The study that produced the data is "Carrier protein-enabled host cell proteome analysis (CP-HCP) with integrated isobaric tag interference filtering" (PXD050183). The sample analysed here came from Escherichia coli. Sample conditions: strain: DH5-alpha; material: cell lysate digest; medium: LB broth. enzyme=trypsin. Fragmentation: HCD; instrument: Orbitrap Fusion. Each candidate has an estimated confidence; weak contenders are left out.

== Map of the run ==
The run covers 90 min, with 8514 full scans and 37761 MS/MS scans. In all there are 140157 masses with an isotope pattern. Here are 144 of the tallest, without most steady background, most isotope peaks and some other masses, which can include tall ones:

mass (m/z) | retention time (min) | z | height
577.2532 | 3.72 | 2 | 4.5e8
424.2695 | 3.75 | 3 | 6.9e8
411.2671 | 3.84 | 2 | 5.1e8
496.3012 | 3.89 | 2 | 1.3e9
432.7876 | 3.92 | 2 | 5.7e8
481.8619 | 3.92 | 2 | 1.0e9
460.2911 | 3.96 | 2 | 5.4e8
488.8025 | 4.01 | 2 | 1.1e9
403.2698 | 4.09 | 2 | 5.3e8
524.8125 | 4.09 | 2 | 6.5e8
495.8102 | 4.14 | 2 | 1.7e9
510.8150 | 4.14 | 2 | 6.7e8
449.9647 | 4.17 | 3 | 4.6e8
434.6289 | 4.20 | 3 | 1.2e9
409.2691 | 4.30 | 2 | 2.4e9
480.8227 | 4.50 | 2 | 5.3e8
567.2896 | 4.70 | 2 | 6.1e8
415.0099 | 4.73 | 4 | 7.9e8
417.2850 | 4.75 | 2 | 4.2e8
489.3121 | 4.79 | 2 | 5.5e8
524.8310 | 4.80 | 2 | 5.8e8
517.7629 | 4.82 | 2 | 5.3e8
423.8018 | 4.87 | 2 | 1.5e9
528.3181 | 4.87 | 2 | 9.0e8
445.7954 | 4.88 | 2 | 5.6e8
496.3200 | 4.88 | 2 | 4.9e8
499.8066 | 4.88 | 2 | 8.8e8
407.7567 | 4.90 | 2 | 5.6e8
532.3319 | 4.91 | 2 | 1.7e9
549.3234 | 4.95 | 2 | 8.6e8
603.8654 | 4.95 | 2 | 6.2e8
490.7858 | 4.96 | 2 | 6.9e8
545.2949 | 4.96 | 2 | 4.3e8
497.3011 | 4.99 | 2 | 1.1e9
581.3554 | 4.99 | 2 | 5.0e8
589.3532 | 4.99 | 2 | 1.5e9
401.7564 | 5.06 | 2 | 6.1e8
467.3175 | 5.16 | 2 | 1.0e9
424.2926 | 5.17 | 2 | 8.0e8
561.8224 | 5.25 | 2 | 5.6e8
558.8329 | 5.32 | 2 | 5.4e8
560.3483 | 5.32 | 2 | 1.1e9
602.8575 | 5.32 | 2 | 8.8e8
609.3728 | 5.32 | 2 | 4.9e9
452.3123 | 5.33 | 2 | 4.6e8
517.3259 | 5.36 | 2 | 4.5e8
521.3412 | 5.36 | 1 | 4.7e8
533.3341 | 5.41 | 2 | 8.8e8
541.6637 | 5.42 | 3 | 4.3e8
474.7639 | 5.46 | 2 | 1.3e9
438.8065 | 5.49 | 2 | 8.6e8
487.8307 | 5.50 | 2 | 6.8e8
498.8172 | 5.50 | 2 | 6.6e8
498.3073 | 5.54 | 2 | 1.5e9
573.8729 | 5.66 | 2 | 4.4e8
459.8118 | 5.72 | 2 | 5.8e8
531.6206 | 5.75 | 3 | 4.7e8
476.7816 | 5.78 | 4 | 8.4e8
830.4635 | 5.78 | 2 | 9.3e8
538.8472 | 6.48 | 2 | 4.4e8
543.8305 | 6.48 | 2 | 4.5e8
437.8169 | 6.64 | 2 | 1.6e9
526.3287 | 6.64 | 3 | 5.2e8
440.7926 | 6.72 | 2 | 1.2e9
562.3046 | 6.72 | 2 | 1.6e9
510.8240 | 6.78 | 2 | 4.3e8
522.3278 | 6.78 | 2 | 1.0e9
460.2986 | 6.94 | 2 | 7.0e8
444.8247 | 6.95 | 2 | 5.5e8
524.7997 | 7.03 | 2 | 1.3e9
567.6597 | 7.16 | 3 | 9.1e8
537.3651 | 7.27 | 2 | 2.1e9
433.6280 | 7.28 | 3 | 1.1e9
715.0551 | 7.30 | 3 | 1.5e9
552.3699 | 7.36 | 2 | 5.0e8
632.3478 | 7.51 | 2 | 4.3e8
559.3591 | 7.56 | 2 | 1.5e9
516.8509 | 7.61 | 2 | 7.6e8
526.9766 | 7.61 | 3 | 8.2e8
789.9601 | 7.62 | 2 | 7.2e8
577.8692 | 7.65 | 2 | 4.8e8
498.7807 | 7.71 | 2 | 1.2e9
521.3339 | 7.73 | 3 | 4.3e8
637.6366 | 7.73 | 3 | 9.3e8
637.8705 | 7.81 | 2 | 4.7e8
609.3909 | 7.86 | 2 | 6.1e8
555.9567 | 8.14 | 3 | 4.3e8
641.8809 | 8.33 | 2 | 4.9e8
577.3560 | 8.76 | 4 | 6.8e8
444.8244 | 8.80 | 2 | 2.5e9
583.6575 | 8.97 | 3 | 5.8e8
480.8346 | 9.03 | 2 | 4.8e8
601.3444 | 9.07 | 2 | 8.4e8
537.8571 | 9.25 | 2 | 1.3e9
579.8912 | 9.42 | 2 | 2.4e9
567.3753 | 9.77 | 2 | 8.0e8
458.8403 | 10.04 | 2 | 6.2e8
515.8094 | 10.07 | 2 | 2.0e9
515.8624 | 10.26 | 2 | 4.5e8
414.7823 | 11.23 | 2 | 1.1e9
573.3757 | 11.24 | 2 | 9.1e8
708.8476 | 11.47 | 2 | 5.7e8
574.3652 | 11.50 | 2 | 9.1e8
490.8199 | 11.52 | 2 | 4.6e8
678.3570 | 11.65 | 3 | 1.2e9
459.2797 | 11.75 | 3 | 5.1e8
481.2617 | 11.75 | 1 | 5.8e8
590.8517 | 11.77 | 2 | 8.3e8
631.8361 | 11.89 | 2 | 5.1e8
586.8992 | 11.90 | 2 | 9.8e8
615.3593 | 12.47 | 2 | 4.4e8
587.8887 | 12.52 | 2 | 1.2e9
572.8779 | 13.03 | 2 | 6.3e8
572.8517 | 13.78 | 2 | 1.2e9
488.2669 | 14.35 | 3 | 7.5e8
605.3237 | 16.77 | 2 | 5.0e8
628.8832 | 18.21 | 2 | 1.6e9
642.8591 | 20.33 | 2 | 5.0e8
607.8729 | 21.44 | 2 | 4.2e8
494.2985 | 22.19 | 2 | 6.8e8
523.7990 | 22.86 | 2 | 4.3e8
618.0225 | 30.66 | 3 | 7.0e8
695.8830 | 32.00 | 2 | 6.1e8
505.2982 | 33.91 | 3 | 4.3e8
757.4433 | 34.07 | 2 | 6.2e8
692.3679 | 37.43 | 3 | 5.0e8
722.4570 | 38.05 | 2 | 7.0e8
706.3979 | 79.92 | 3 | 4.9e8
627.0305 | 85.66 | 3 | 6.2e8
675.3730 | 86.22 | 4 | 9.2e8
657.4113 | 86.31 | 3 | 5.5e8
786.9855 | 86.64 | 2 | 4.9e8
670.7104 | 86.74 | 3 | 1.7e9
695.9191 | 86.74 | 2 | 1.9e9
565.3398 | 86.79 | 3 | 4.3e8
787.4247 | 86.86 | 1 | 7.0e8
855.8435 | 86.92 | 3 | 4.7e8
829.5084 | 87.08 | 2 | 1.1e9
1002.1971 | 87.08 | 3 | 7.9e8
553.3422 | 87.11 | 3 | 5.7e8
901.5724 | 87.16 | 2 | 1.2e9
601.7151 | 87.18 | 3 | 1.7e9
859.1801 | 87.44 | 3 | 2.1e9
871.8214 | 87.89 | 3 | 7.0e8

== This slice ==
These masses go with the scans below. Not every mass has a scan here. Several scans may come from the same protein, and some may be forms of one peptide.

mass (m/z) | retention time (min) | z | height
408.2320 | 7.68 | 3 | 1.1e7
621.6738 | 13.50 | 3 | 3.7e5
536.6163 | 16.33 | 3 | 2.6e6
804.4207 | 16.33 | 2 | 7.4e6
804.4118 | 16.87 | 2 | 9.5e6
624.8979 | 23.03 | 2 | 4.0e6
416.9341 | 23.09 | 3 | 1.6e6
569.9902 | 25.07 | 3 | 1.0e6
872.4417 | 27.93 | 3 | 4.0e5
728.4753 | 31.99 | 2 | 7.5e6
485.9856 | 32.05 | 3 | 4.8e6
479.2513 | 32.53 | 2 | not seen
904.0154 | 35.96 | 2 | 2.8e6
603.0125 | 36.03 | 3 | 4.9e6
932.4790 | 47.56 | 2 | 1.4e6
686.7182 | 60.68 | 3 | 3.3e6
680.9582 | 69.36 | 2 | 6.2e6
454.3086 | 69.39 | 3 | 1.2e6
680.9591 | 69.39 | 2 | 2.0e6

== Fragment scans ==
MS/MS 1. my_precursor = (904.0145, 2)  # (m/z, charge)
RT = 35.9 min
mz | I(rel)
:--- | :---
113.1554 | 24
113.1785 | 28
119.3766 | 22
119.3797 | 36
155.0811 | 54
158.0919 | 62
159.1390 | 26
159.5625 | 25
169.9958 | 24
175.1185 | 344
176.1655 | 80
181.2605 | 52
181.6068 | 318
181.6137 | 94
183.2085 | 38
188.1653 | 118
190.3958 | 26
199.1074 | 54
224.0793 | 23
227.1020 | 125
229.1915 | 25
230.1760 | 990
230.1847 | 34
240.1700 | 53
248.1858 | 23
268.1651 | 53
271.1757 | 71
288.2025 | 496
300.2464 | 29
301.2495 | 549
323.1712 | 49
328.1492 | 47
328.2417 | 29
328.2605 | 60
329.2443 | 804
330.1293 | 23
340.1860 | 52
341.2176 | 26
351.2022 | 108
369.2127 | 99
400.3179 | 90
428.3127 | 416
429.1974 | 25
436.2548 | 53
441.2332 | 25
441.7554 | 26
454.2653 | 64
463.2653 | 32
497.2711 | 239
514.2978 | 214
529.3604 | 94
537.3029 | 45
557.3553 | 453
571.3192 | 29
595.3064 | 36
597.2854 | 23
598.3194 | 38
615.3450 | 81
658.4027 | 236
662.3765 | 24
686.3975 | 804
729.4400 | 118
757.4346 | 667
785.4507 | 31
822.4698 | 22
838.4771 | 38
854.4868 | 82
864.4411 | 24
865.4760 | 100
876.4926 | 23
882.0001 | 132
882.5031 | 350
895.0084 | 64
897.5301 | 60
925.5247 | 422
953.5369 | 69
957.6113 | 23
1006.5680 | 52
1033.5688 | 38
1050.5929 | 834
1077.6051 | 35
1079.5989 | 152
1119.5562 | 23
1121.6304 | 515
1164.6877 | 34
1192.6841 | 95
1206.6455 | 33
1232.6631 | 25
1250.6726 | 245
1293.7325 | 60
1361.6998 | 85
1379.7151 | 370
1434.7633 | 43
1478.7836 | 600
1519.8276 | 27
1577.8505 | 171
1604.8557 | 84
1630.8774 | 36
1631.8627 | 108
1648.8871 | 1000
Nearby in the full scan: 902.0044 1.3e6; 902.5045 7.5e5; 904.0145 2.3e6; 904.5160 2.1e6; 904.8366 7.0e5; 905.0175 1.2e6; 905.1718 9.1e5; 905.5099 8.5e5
Candidate: [TMT6plex]-VVEEAPAPGITPELR
Match probability: 99%
Protein: Biotin carboxylase (accC, Q8X9B6)
Ion assignments:
155.0811 → internal PG
158.0919 → y1-17
175.1185 → y1
199.1074 → internal TP
227.1020 → internal PE
268.1651 → internal PGI
271.1757 → y2-17
288.2025 → y2
301.2495 → a1
323.1712 → internal PAPG
328.1492 → internal TPE
329.2443 → b1
330.1293 → internal EEA
340.1860 → internal PEL
369.2127 → internal PGIT
400.3179 → a2
428.3127 → b2
429.1974 → internal VEEA
436.2548 → internal PAPGI
441.2332 → internal ITPE
441.7554 → y8^2
497.2711 → y4-17
514.2978 → y4
529.3604 → a3
537.3029 → internal PAPGIT
557.3553 → b3
595.3064 → internal PGITPE
598.3194 → y5-17
615.3450 → y5
686.3975 → b4
757.4346 → b5
785.4507 → y7
854.4868 → b6
865.4760 → y8-17
882.5031 → y8
895.0084 → p-18^2
925.5247 → b7
953.5369 → y9
1033.5688 → y10-17
1050.5929 → y10
1079.5989 → b9
1121.6304 → y11
1164.6877 → a10
1192.6841 → b10
1232.6631 → y12-18
1250.6726 → y12
1293.7325 → b11
1361.6998 → y13-18
1379.7151 → y13
1478.7836 → y14
1519.8276 → b13

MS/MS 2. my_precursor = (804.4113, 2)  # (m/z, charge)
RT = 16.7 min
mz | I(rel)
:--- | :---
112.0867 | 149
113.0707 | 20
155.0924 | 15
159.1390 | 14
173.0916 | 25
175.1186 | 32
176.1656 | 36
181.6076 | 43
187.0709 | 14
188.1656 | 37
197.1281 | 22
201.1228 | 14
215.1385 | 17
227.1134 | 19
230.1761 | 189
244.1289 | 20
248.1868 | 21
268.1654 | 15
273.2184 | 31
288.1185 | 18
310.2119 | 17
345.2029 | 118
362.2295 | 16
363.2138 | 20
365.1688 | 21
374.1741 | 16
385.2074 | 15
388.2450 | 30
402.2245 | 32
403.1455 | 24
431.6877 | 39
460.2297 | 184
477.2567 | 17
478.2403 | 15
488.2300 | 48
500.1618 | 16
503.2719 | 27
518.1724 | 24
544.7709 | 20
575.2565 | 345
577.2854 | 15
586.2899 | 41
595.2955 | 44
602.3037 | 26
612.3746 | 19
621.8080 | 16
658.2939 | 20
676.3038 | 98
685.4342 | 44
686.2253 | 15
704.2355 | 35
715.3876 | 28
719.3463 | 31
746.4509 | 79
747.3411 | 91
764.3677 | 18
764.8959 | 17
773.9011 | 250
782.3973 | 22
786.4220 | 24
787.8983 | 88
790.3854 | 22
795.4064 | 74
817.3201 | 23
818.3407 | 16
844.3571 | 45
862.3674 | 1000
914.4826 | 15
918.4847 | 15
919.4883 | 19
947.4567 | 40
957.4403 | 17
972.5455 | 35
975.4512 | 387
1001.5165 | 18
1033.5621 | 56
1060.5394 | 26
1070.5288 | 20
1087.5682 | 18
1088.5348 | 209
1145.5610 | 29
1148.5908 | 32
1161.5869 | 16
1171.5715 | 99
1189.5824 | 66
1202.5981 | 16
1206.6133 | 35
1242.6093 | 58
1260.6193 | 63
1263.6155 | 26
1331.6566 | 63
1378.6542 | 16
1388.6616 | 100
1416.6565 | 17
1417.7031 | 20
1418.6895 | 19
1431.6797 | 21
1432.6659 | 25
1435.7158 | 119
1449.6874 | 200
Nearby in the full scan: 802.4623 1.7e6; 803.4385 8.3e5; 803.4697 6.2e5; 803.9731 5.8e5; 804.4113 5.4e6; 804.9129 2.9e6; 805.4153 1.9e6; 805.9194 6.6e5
Candidate: [TMT6plex]-GDAELAQSISMTR
Match probability: 90%
Protein: Biotin carboxylase (accC, Q8X9B6)
Ion assignments:
112.0867 → imm. R-17
175.1186 → y1
402.2245 → b2
595.2955 → y11-17^2
602.3037 → b4
715.3876 → b5
786.4220 → b6
795.4064 → p-18^2
914.4826 → b7
1001.5165 → b8
1189.5824 → y11-17
1206.6133 → y11

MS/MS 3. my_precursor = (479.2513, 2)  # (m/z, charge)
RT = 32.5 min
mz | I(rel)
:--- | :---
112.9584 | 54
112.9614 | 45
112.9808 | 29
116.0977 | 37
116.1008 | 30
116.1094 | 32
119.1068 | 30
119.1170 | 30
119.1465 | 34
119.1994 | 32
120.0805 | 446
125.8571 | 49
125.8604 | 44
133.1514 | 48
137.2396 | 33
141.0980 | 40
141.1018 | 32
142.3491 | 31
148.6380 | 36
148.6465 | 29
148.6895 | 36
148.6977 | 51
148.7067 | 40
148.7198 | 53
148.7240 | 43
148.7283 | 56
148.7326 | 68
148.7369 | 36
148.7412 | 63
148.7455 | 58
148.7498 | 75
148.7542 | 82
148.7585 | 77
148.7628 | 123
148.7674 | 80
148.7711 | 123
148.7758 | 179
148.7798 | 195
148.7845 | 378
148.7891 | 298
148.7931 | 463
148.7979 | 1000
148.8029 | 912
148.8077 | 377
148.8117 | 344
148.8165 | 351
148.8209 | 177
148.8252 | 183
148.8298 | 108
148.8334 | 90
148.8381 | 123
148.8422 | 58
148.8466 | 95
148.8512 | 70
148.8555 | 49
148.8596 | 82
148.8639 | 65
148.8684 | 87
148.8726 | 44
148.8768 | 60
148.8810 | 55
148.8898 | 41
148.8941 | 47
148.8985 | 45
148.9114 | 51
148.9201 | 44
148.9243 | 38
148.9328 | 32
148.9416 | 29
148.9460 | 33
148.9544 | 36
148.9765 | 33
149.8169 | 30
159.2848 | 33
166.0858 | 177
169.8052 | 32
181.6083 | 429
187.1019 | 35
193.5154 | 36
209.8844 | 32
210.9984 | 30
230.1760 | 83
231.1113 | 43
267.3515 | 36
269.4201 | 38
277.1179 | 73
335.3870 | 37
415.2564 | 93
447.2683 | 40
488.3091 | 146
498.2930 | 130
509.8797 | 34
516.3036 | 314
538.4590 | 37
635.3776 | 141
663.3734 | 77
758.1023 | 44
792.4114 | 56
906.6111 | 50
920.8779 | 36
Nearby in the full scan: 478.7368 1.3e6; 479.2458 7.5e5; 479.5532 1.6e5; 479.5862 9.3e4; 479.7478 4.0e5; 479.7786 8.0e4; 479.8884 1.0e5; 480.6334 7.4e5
Candidate: no confident match

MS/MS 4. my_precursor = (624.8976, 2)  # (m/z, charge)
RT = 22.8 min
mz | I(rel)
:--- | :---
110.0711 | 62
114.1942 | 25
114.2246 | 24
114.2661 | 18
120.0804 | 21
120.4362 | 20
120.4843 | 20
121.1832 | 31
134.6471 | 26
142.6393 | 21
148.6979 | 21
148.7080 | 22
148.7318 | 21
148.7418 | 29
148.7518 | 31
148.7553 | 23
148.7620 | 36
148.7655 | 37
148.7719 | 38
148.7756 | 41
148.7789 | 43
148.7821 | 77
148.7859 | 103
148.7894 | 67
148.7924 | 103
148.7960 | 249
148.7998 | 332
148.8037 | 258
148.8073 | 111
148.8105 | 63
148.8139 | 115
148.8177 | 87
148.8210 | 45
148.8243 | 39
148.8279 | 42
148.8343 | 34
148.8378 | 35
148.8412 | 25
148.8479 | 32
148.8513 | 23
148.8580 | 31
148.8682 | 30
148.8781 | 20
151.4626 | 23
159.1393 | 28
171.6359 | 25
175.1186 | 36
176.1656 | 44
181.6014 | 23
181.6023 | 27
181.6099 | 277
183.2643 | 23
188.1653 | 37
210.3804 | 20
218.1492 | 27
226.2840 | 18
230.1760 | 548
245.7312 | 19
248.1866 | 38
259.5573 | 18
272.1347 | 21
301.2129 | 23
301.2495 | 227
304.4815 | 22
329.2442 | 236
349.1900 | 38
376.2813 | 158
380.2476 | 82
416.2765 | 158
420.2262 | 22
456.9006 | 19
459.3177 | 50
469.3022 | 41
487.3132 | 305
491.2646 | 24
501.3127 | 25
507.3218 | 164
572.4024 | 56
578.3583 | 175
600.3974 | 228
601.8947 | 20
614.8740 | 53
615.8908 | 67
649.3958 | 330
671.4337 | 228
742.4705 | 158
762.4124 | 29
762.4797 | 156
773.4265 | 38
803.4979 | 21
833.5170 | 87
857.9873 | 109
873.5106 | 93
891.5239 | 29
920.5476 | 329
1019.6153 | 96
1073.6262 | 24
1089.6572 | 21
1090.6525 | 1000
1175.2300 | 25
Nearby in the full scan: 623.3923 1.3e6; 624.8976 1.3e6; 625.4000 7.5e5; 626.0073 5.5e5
Candidate: [TMT6plex]-VSAIAAMK[TMT6plex]
Match probability: 99%
Protein: Biotin carboxylase (accC, Q8X9B6)
Ion assignments:
301.2495 → a1
329.2442 → b1
376.2813 → y1
416.2765 → b2
459.3177 → a3
469.3022 → b3-18
487.3132 → b3
507.3218 → y2
572.4024 → a4
578.3583 → y3
600.3974 → b4
615.8908 → p-18^2
649.3958 → y4
671.4337 → b5
742.4705 → b6
762.4797 → y5
833.5170 → y6
873.5106 → b7
920.5476 → y7

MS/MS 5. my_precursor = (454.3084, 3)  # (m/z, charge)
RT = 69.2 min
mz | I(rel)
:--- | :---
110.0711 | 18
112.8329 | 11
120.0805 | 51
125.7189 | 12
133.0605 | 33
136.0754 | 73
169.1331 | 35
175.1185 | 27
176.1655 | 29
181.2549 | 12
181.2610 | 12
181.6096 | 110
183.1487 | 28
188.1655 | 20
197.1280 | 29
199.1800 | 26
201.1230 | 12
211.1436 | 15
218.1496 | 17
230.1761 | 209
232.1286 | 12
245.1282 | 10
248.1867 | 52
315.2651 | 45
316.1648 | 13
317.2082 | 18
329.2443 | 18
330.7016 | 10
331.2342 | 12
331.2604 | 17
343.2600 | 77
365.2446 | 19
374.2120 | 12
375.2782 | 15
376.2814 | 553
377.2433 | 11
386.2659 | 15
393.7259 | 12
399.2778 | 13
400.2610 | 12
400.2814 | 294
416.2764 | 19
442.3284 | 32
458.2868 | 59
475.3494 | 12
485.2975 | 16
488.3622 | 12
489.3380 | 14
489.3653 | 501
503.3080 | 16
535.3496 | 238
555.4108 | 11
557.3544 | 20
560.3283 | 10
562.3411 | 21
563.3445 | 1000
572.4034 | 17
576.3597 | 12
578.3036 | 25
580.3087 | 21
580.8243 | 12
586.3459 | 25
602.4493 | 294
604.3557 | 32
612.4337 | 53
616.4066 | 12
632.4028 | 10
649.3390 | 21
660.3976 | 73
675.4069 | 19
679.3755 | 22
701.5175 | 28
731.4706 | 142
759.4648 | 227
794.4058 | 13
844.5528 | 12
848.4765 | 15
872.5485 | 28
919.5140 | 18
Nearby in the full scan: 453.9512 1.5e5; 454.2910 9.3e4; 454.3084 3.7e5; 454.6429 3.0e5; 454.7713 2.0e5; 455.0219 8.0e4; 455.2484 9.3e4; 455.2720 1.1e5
Candidate: [TMT6plex]-IGYPVIIK[TMT6plex]
Match probability: 99%
Protein: Biotin carboxylase (accC, Q8X9B6)
Ion assignments:
136.0754 → imm. Y
315.2651 → a1
343.2600 → b1
376.2814 → y1
400.2814 → b2
489.3653 → y2
535.3496 → a3
563.3445 → b3
602.4493 → y3
632.4028 → a4
660.3976 → b4
701.5175 → y4
731.4706 → a5
759.4648 → b5
844.5528 → a6
872.5485 → b6

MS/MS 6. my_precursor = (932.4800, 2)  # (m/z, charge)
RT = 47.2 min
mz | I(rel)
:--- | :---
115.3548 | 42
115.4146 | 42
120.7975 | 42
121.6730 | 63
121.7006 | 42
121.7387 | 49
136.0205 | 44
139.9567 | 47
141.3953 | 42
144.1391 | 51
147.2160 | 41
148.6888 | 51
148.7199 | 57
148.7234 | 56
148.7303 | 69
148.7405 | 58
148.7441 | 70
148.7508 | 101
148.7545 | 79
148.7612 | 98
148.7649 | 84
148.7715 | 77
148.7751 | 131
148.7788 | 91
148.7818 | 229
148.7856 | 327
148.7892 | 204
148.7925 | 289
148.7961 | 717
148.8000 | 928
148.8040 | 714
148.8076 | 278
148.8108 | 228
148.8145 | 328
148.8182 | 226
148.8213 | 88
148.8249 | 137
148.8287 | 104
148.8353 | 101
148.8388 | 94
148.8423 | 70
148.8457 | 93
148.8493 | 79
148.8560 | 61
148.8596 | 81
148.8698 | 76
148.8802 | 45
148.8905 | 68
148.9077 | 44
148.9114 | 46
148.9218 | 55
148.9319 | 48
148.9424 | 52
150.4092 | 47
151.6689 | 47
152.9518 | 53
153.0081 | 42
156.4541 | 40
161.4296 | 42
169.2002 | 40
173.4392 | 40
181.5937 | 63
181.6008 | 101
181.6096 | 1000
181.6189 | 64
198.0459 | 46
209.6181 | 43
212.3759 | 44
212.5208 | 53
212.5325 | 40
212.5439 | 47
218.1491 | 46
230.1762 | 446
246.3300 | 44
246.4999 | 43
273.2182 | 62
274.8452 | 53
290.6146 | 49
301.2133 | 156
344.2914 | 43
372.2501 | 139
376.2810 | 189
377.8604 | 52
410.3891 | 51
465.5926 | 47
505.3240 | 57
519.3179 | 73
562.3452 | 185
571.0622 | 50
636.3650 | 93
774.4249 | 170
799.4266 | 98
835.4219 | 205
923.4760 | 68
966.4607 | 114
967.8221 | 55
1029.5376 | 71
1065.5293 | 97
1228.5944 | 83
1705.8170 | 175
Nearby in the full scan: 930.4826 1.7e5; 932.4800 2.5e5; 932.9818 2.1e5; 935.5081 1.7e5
Candidate: [TMT6plex]-AAFSNDMVYMEK[TMT6plex]
Match probability: 90%
Protein: Biotin carboxylase (accC, Q8X9B6)
Ion assignments:
273.2182 → a1
301.2133 → b1
372.2501 → b2
376.2810 → y1
505.3240 → y2
519.3179 → b3
636.3650 → y3
799.4266 → y4
835.4219 → b6
923.4760 → p-18^2
966.4607 → b7
1029.5376 → y6
1065.5293 → b8
1228.5944 → b9

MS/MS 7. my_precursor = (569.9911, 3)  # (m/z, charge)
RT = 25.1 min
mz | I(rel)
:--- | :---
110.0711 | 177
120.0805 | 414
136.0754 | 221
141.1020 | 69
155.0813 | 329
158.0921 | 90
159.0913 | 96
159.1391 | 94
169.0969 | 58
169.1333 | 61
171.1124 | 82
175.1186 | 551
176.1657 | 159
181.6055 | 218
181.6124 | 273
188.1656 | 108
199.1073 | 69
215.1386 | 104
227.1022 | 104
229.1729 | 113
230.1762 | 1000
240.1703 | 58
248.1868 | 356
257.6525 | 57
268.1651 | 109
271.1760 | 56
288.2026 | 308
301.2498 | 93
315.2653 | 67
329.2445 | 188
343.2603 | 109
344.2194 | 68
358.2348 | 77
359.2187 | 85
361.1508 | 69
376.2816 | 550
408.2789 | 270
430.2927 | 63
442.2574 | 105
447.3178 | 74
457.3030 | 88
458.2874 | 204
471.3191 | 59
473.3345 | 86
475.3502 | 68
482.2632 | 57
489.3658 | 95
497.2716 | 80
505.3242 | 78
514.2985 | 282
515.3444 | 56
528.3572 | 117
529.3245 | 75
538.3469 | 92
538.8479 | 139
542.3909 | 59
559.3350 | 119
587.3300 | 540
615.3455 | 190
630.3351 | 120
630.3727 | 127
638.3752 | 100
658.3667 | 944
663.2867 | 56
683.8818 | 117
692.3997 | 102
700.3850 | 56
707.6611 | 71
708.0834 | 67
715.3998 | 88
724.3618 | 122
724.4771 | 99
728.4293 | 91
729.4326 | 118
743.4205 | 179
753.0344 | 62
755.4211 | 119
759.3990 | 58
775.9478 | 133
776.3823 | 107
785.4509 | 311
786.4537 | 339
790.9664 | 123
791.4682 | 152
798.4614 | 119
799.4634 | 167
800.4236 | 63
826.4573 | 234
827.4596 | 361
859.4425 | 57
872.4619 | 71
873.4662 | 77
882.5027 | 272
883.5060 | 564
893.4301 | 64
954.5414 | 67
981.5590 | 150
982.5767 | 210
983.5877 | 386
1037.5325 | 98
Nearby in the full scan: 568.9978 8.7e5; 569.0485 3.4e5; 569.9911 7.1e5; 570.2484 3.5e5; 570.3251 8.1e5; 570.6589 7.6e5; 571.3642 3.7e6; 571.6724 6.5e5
Against scan 1, the neutral mass is about 99.06 Da lighter. Shared peaks include scan 1's y1, y2, y4, y5, y7 and y8. Shifted by that mass: that scan's b4 to 587.3300 (b3 here), b5 to 658.3667 (b4 here), b6 to 755.4211 (b5 here), b7 to 826.4573 (b6 here).
Candidate: [TMT6plex]-VEEAPAPGITPELR
Match probability: 99%
Protein: Biotin carboxylase (accC, Q8X9B6)
Ion assignments:
158.0921 → y1-17
175.1186 → y1
257.6525 → y4^2
268.1651 → internal PGI
271.1760 → y2-17
288.2026 → y2
497.2716 → y4-17
514.2985 → y4
559.3350 → a3
587.3300 → b3
615.3455 → y5
658.3667 → b4
728.4293 → y6
755.4211 → b5
785.4509 → y7
798.4614 → a6
826.4573 → b6
882.5027 → y8

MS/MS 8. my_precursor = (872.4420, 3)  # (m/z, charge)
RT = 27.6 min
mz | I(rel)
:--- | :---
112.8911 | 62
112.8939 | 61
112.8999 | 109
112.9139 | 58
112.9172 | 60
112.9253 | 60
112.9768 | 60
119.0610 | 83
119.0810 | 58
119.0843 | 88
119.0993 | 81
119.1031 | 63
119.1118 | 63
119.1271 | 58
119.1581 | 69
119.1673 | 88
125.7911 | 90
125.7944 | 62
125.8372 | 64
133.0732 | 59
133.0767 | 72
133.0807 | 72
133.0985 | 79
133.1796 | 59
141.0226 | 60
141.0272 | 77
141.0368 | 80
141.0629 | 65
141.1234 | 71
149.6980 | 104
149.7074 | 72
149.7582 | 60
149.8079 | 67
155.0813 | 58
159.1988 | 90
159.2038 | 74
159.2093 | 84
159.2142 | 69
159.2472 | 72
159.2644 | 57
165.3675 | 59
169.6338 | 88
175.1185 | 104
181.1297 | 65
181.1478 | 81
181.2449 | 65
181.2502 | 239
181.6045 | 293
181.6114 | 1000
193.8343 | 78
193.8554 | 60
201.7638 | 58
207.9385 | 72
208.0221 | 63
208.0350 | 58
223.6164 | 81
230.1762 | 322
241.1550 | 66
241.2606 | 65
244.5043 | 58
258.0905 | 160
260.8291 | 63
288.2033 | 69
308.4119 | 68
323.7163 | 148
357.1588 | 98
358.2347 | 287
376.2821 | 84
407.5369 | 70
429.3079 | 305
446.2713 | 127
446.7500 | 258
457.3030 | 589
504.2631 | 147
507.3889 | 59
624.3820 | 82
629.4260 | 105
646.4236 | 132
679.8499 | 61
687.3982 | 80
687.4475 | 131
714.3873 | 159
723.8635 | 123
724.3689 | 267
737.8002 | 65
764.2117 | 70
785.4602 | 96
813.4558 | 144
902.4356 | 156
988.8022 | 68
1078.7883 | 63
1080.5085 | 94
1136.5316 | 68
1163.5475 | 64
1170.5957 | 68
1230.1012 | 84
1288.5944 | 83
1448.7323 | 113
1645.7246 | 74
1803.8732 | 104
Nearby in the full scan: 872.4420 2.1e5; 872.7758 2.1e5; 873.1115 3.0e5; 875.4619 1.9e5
Candidate: [TMT6plex]-AGVPC[Carbamidomethyl]VPGSDGPLGDDMDK[TMT6plex]NR
Match probability: 90%
Protein: Biotin carboxylase (accC, Q8X9B6)
Ion assignments:
175.1185 → y1
323.7163 → y3^2
357.1588 → internal VPC[Carbamidomethyl]
358.2347 → b2
429.3079 → a3
446.7500 → y5^2
457.3030 → b3
504.2631 → y6^2
646.4236 → y3
714.3873 → b5
723.8635 → y11^2
785.4602 → a6
813.4558 → b6

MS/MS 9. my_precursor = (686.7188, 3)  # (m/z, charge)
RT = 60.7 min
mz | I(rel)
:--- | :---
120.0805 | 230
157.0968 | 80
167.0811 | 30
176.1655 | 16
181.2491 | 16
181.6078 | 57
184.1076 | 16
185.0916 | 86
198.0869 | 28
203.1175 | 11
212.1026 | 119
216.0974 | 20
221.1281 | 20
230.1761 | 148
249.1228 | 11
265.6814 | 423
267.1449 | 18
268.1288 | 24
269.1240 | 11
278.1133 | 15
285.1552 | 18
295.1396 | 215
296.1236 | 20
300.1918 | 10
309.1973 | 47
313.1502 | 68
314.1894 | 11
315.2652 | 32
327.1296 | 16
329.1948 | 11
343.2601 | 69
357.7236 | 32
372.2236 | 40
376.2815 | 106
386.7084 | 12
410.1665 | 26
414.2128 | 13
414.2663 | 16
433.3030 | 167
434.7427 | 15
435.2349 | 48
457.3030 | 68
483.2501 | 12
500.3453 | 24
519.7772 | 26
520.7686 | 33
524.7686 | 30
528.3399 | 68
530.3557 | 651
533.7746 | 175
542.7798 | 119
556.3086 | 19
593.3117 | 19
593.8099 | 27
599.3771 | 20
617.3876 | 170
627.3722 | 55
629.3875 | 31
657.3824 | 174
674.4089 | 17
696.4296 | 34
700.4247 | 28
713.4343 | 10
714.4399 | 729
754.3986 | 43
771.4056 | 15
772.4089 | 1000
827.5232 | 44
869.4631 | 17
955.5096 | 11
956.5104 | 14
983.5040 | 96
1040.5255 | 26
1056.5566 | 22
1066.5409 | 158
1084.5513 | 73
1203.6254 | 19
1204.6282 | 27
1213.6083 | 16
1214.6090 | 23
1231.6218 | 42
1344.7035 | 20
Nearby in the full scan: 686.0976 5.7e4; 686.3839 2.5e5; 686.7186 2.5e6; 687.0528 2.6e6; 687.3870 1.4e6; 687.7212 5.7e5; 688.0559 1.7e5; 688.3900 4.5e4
Candidate: [TMT6plex]-INAEDPNTFLPSPGK[TMT6plex]
Match probability: 99%
Protein: Biotin carboxylase (accC, Q8X9B6)
Ion assignments:
120.0805 → imm. F
157.0968 → internal PS-28
167.0811 → internal PS-18
184.1076 → internal PN-28
185.0916 → internal PS
198.0869 → internal NT-18
212.1026 → internal PN
216.0974 → internal NT
265.6814 → y3^2
300.1918 → y4-18^2
309.1973 → y4^2
315.2652 → a1
327.1296 → internal DPN
343.2601 → b1
357.7236 → y5^2
376.2815 → y1
414.2663 → y6^2
433.3030 → y2
457.3030 → b2
500.3453 → a3
528.3399 → b3
530.3557 → y3
599.3771 → y4-18
617.3876 → y4
629.3875 → a4
657.3824 → b4
696.4296 → y5-18
714.4399 → y5
754.3986 → b5-18
772.4089 → b5
827.5232 → y6
869.4631 → b6
955.5096 → a7
983.5040 → b7
1056.5566 → a8
1066.5409 → b8-18
1084.5513 → b8
1203.6254 → a9
1204.6282 → a9 iso1
1213.6083 → b9-18
1214.6090 → b9-17
1231.6218 → b9
1344.7035 → b10

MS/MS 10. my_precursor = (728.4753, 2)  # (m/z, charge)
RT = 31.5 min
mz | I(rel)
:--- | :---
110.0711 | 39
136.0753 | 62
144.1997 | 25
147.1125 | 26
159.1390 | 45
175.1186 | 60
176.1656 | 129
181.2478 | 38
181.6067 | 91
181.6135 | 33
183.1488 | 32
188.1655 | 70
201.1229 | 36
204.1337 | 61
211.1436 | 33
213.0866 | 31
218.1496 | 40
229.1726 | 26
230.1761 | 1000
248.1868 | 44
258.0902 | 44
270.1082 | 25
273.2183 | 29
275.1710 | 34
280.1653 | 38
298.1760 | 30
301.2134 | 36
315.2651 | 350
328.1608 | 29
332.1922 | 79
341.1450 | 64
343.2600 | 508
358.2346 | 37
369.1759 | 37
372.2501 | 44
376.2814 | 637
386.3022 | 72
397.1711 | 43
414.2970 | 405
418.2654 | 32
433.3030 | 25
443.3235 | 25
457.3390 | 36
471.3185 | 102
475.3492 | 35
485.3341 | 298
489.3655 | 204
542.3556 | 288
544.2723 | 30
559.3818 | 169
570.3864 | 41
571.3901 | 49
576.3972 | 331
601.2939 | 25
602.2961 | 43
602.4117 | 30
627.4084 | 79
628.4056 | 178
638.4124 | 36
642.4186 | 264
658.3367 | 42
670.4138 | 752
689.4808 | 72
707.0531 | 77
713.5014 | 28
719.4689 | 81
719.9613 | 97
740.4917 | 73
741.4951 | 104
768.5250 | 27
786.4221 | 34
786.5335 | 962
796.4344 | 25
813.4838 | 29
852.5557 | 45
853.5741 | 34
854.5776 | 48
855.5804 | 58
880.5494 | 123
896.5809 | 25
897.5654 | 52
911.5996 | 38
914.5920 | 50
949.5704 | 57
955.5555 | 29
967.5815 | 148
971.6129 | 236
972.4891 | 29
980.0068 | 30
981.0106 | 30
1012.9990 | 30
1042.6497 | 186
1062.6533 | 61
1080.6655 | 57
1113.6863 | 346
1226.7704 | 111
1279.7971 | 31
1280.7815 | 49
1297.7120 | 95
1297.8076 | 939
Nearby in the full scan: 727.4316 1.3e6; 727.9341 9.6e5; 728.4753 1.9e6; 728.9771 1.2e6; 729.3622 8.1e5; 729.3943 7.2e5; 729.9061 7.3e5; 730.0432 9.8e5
Candidate: [TMT6plex]-IAAGQPLSIK[TMT6plex]
Match probability: 99%
Protein: Biotin carboxylase (accC, Q8X9B6)
Ion assignments:
183.1488 → internal PL-28
201.1229 → internal LS
211.1436 → internal PL
280.1653 → internal PLS-18
298.1760 → internal PLS
315.2651 → a1
343.2600 → b1
376.2814 → y1
386.3022 → a2
414.2970 → b2
457.3390 → a3
485.3341 → b3
489.3655 → y2
542.3556 → b4
576.3972 → y3
642.4186 → a5
670.4138 → b5
689.4808 → y4
719.4689 → p-18^2
719.9613 → p-17^2
768.5250 → y5-18
786.5335 → y5
852.5557 → a7
880.5494 → b7
896.5809 → y6-18
897.5654 → y6-17
914.5920 → y6
949.5704 → b8-18
967.5815 → b8
971.6129 → y7
1042.6497 → y8
1062.6533 → b9-18
1080.6655 → b9
1113.6863 → y9

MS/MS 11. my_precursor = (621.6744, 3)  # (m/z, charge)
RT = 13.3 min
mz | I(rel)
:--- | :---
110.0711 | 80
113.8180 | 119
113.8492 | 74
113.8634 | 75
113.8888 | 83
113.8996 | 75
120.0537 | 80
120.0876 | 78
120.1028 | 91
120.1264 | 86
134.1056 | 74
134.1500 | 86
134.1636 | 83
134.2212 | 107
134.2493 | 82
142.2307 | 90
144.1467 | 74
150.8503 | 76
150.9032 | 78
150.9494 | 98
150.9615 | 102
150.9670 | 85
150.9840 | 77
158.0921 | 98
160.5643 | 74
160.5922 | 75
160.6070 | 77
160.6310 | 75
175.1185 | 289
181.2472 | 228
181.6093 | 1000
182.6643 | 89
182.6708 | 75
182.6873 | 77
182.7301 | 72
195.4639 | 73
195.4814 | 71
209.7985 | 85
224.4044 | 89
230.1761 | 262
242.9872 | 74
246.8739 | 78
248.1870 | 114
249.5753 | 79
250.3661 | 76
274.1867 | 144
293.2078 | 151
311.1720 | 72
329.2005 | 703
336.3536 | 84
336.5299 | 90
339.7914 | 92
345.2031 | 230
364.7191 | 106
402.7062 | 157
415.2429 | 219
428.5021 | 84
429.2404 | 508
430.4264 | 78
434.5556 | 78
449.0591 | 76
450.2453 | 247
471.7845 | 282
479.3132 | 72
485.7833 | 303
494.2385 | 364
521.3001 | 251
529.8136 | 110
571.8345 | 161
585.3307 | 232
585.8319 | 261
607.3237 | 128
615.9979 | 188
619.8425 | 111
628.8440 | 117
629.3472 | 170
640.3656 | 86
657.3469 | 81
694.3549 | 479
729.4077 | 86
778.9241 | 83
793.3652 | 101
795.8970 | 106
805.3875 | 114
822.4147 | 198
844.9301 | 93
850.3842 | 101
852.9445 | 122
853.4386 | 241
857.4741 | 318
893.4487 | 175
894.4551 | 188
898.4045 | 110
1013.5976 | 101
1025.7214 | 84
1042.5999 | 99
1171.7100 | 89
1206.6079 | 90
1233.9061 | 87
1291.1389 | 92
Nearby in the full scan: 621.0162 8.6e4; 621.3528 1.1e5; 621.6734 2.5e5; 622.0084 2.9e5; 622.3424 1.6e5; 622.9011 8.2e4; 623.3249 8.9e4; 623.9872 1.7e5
Candidate: [TMT6plex]-VRGDAELAQSISMTR
Match probability: 99%
Protein: Biotin carboxylase (accC, Q8X9B6)
Ion assignments:
158.0921 → y1-17
175.1185 → y1
329.2005 → b4^2
364.7191 → b5^2
402.7062 → y7-18^2
429.2404 → b6^2
485.7833 → b7^2
494.2385 → y4
521.3001 → b8^2
585.3307 → b9^2
585.8319 → b9^2 iso1
607.3237 → y5
615.9979 → p-17^3
619.8425 → b10-18^2
628.8440 → b10^2
629.3472 → b10^2 iso1
640.3656 → b4-17
694.3549 → y6
805.3875 → y7-17
822.4147 → y7
844.9301 → b14^2
857.4741 → b6
893.4487 → y8
894.4551 → y8 iso1
1206.6079 → y11

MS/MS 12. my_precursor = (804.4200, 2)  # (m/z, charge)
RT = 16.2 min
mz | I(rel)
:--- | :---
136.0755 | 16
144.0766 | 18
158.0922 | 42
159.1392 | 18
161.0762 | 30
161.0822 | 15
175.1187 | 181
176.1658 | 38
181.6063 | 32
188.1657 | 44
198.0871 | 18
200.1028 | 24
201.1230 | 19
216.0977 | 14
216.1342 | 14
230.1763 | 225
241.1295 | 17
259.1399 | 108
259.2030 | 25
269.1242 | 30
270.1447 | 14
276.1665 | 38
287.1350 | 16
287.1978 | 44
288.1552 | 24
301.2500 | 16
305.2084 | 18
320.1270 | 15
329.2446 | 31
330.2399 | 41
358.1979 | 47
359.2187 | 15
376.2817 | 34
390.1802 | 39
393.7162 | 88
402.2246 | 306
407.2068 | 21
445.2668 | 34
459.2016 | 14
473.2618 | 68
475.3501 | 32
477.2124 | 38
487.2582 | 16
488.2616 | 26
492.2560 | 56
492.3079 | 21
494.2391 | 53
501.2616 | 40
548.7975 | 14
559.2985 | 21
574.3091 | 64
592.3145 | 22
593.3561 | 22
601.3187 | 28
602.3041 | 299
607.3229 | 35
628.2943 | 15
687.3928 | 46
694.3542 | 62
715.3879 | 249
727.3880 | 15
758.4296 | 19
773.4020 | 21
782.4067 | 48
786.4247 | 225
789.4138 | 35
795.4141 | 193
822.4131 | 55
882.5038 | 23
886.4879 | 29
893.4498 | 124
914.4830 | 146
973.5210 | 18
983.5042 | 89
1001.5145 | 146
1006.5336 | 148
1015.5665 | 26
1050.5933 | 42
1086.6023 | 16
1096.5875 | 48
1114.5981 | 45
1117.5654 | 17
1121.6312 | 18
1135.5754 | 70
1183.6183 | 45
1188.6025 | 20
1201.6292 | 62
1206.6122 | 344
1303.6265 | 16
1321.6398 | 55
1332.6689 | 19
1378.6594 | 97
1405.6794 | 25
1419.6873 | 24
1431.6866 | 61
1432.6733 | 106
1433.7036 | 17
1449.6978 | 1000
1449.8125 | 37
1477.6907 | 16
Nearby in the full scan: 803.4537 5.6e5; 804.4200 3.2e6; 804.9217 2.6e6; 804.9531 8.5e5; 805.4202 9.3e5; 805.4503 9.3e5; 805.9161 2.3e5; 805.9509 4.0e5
Same precursor as scan 2. The peaks in common include scan 2's b4, b5, b6, b7, b8, y1 and y11.
Candidate: [TMT6plex]-GDAELAQSISMTR
Match probability: 99%
Protein: Biotin carboxylase (accC, Q8X9B6)
Ion assignments:
158.0922 → y1-17
175.1187 → y1
198.0871 → internal QS-18
200.1028 → internal AQ
201.1230 → internal SI
216.0977 → internal QS
259.1399 → y2-17
269.1242 → internal AQS-18
270.1447 → internal SIS-18
276.1665 → y2
287.1350 → internal AQS
288.1552 → internal SIS
320.1270 → internal SMT
390.1802 → y3-17
407.2068 → y3
445.2668 → a3
473.2618 → b3
477.2124 → y4-17
494.2391 → y4
602.3041 → b4
607.3229 → y5
694.3542 → y6
715.3879 → b5
758.4296 → a6
786.4247 → b6
795.4141 → p-18^2
822.4131 → y7
886.4879 → a7
893.4498 → y8
914.4830 → b7
973.5210 → a8
983.5042 → b8-18
1001.5145 → b8
1006.5336 → y9
1086.6023 → a9
1096.5875 → b9-18
1114.5981 → b9
1117.5654 → y10-18
1135.5754 → y10
1183.6183 → b10-18
1188.6025 → y11-18
1201.6292 → b10
1206.6122 → y11
1303.6265 → y12-18
1321.6398 → y12
1332.6689 → b11
1433.7036 → b12

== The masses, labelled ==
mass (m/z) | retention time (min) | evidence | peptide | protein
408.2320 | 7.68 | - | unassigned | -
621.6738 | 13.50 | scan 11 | [TMT6plex]-VRGDAELAQSISMTR | accC
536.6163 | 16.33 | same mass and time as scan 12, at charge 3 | [TMT6plex]-GDAELAQSISMTR | accC
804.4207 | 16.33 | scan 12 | [TMT6plex]-GDAELAQSISMTR | accC
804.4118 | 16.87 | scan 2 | [TMT6plex]-GDAELAQSISMTR | accC
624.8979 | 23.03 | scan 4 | [TMT6plex]-VSAIAAMK[TMT6plex] | accC
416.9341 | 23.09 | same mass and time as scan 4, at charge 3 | [TMT6plex]-VSAIAAMK[TMT6plex] | accC
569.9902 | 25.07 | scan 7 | [TMT6plex]-VEEAPAPGITPELR | accC
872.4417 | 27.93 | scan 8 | [TMT6plex]-AGVPC[Carbamidomethyl]VPGSDGPLGDDMDK[TMT6plex]NR | accC
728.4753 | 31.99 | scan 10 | [TMT6plex]-IAAGQPLSIK[TMT6plex] | accC
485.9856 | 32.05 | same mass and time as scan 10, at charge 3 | [TMT6plex]-IAAGQPLSIK[TMT6plex] | accC
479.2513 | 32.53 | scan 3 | unassigned | -
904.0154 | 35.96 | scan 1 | [TMT6plex]-VVEEAPAPGITPELR | accC
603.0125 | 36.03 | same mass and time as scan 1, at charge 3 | [TMT6plex]-VVEEAPAPGITPELR | accC
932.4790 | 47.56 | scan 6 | [TMT6plex]-AAFSNDMVYMEK[TMT6plex] | accC
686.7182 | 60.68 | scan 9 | [TMT6plex]-INAEDPNTFLPSPGK[TMT6plex] | accC
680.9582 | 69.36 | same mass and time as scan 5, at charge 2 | [TMT6plex]-IGYPVIIK[TMT6plex] | accC
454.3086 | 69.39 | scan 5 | [TMT6plex]-IGYPVIIK[TMT6plex] | accC
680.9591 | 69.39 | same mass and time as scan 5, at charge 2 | [TMT6plex]-IGYPVIIK[TMT6plex] | accC

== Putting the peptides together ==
- Scans 1, 2, 4, 5, 6, 7, 8, 9, 10, 11 and 12: 10 peptides of Biotin carboxylase (accC, Q8X9B6). These scans cover residues 117-124, 126-146, 152-159, 172-186, 191-202, 239-253, 315-324 and 339-353 of its 449 residues.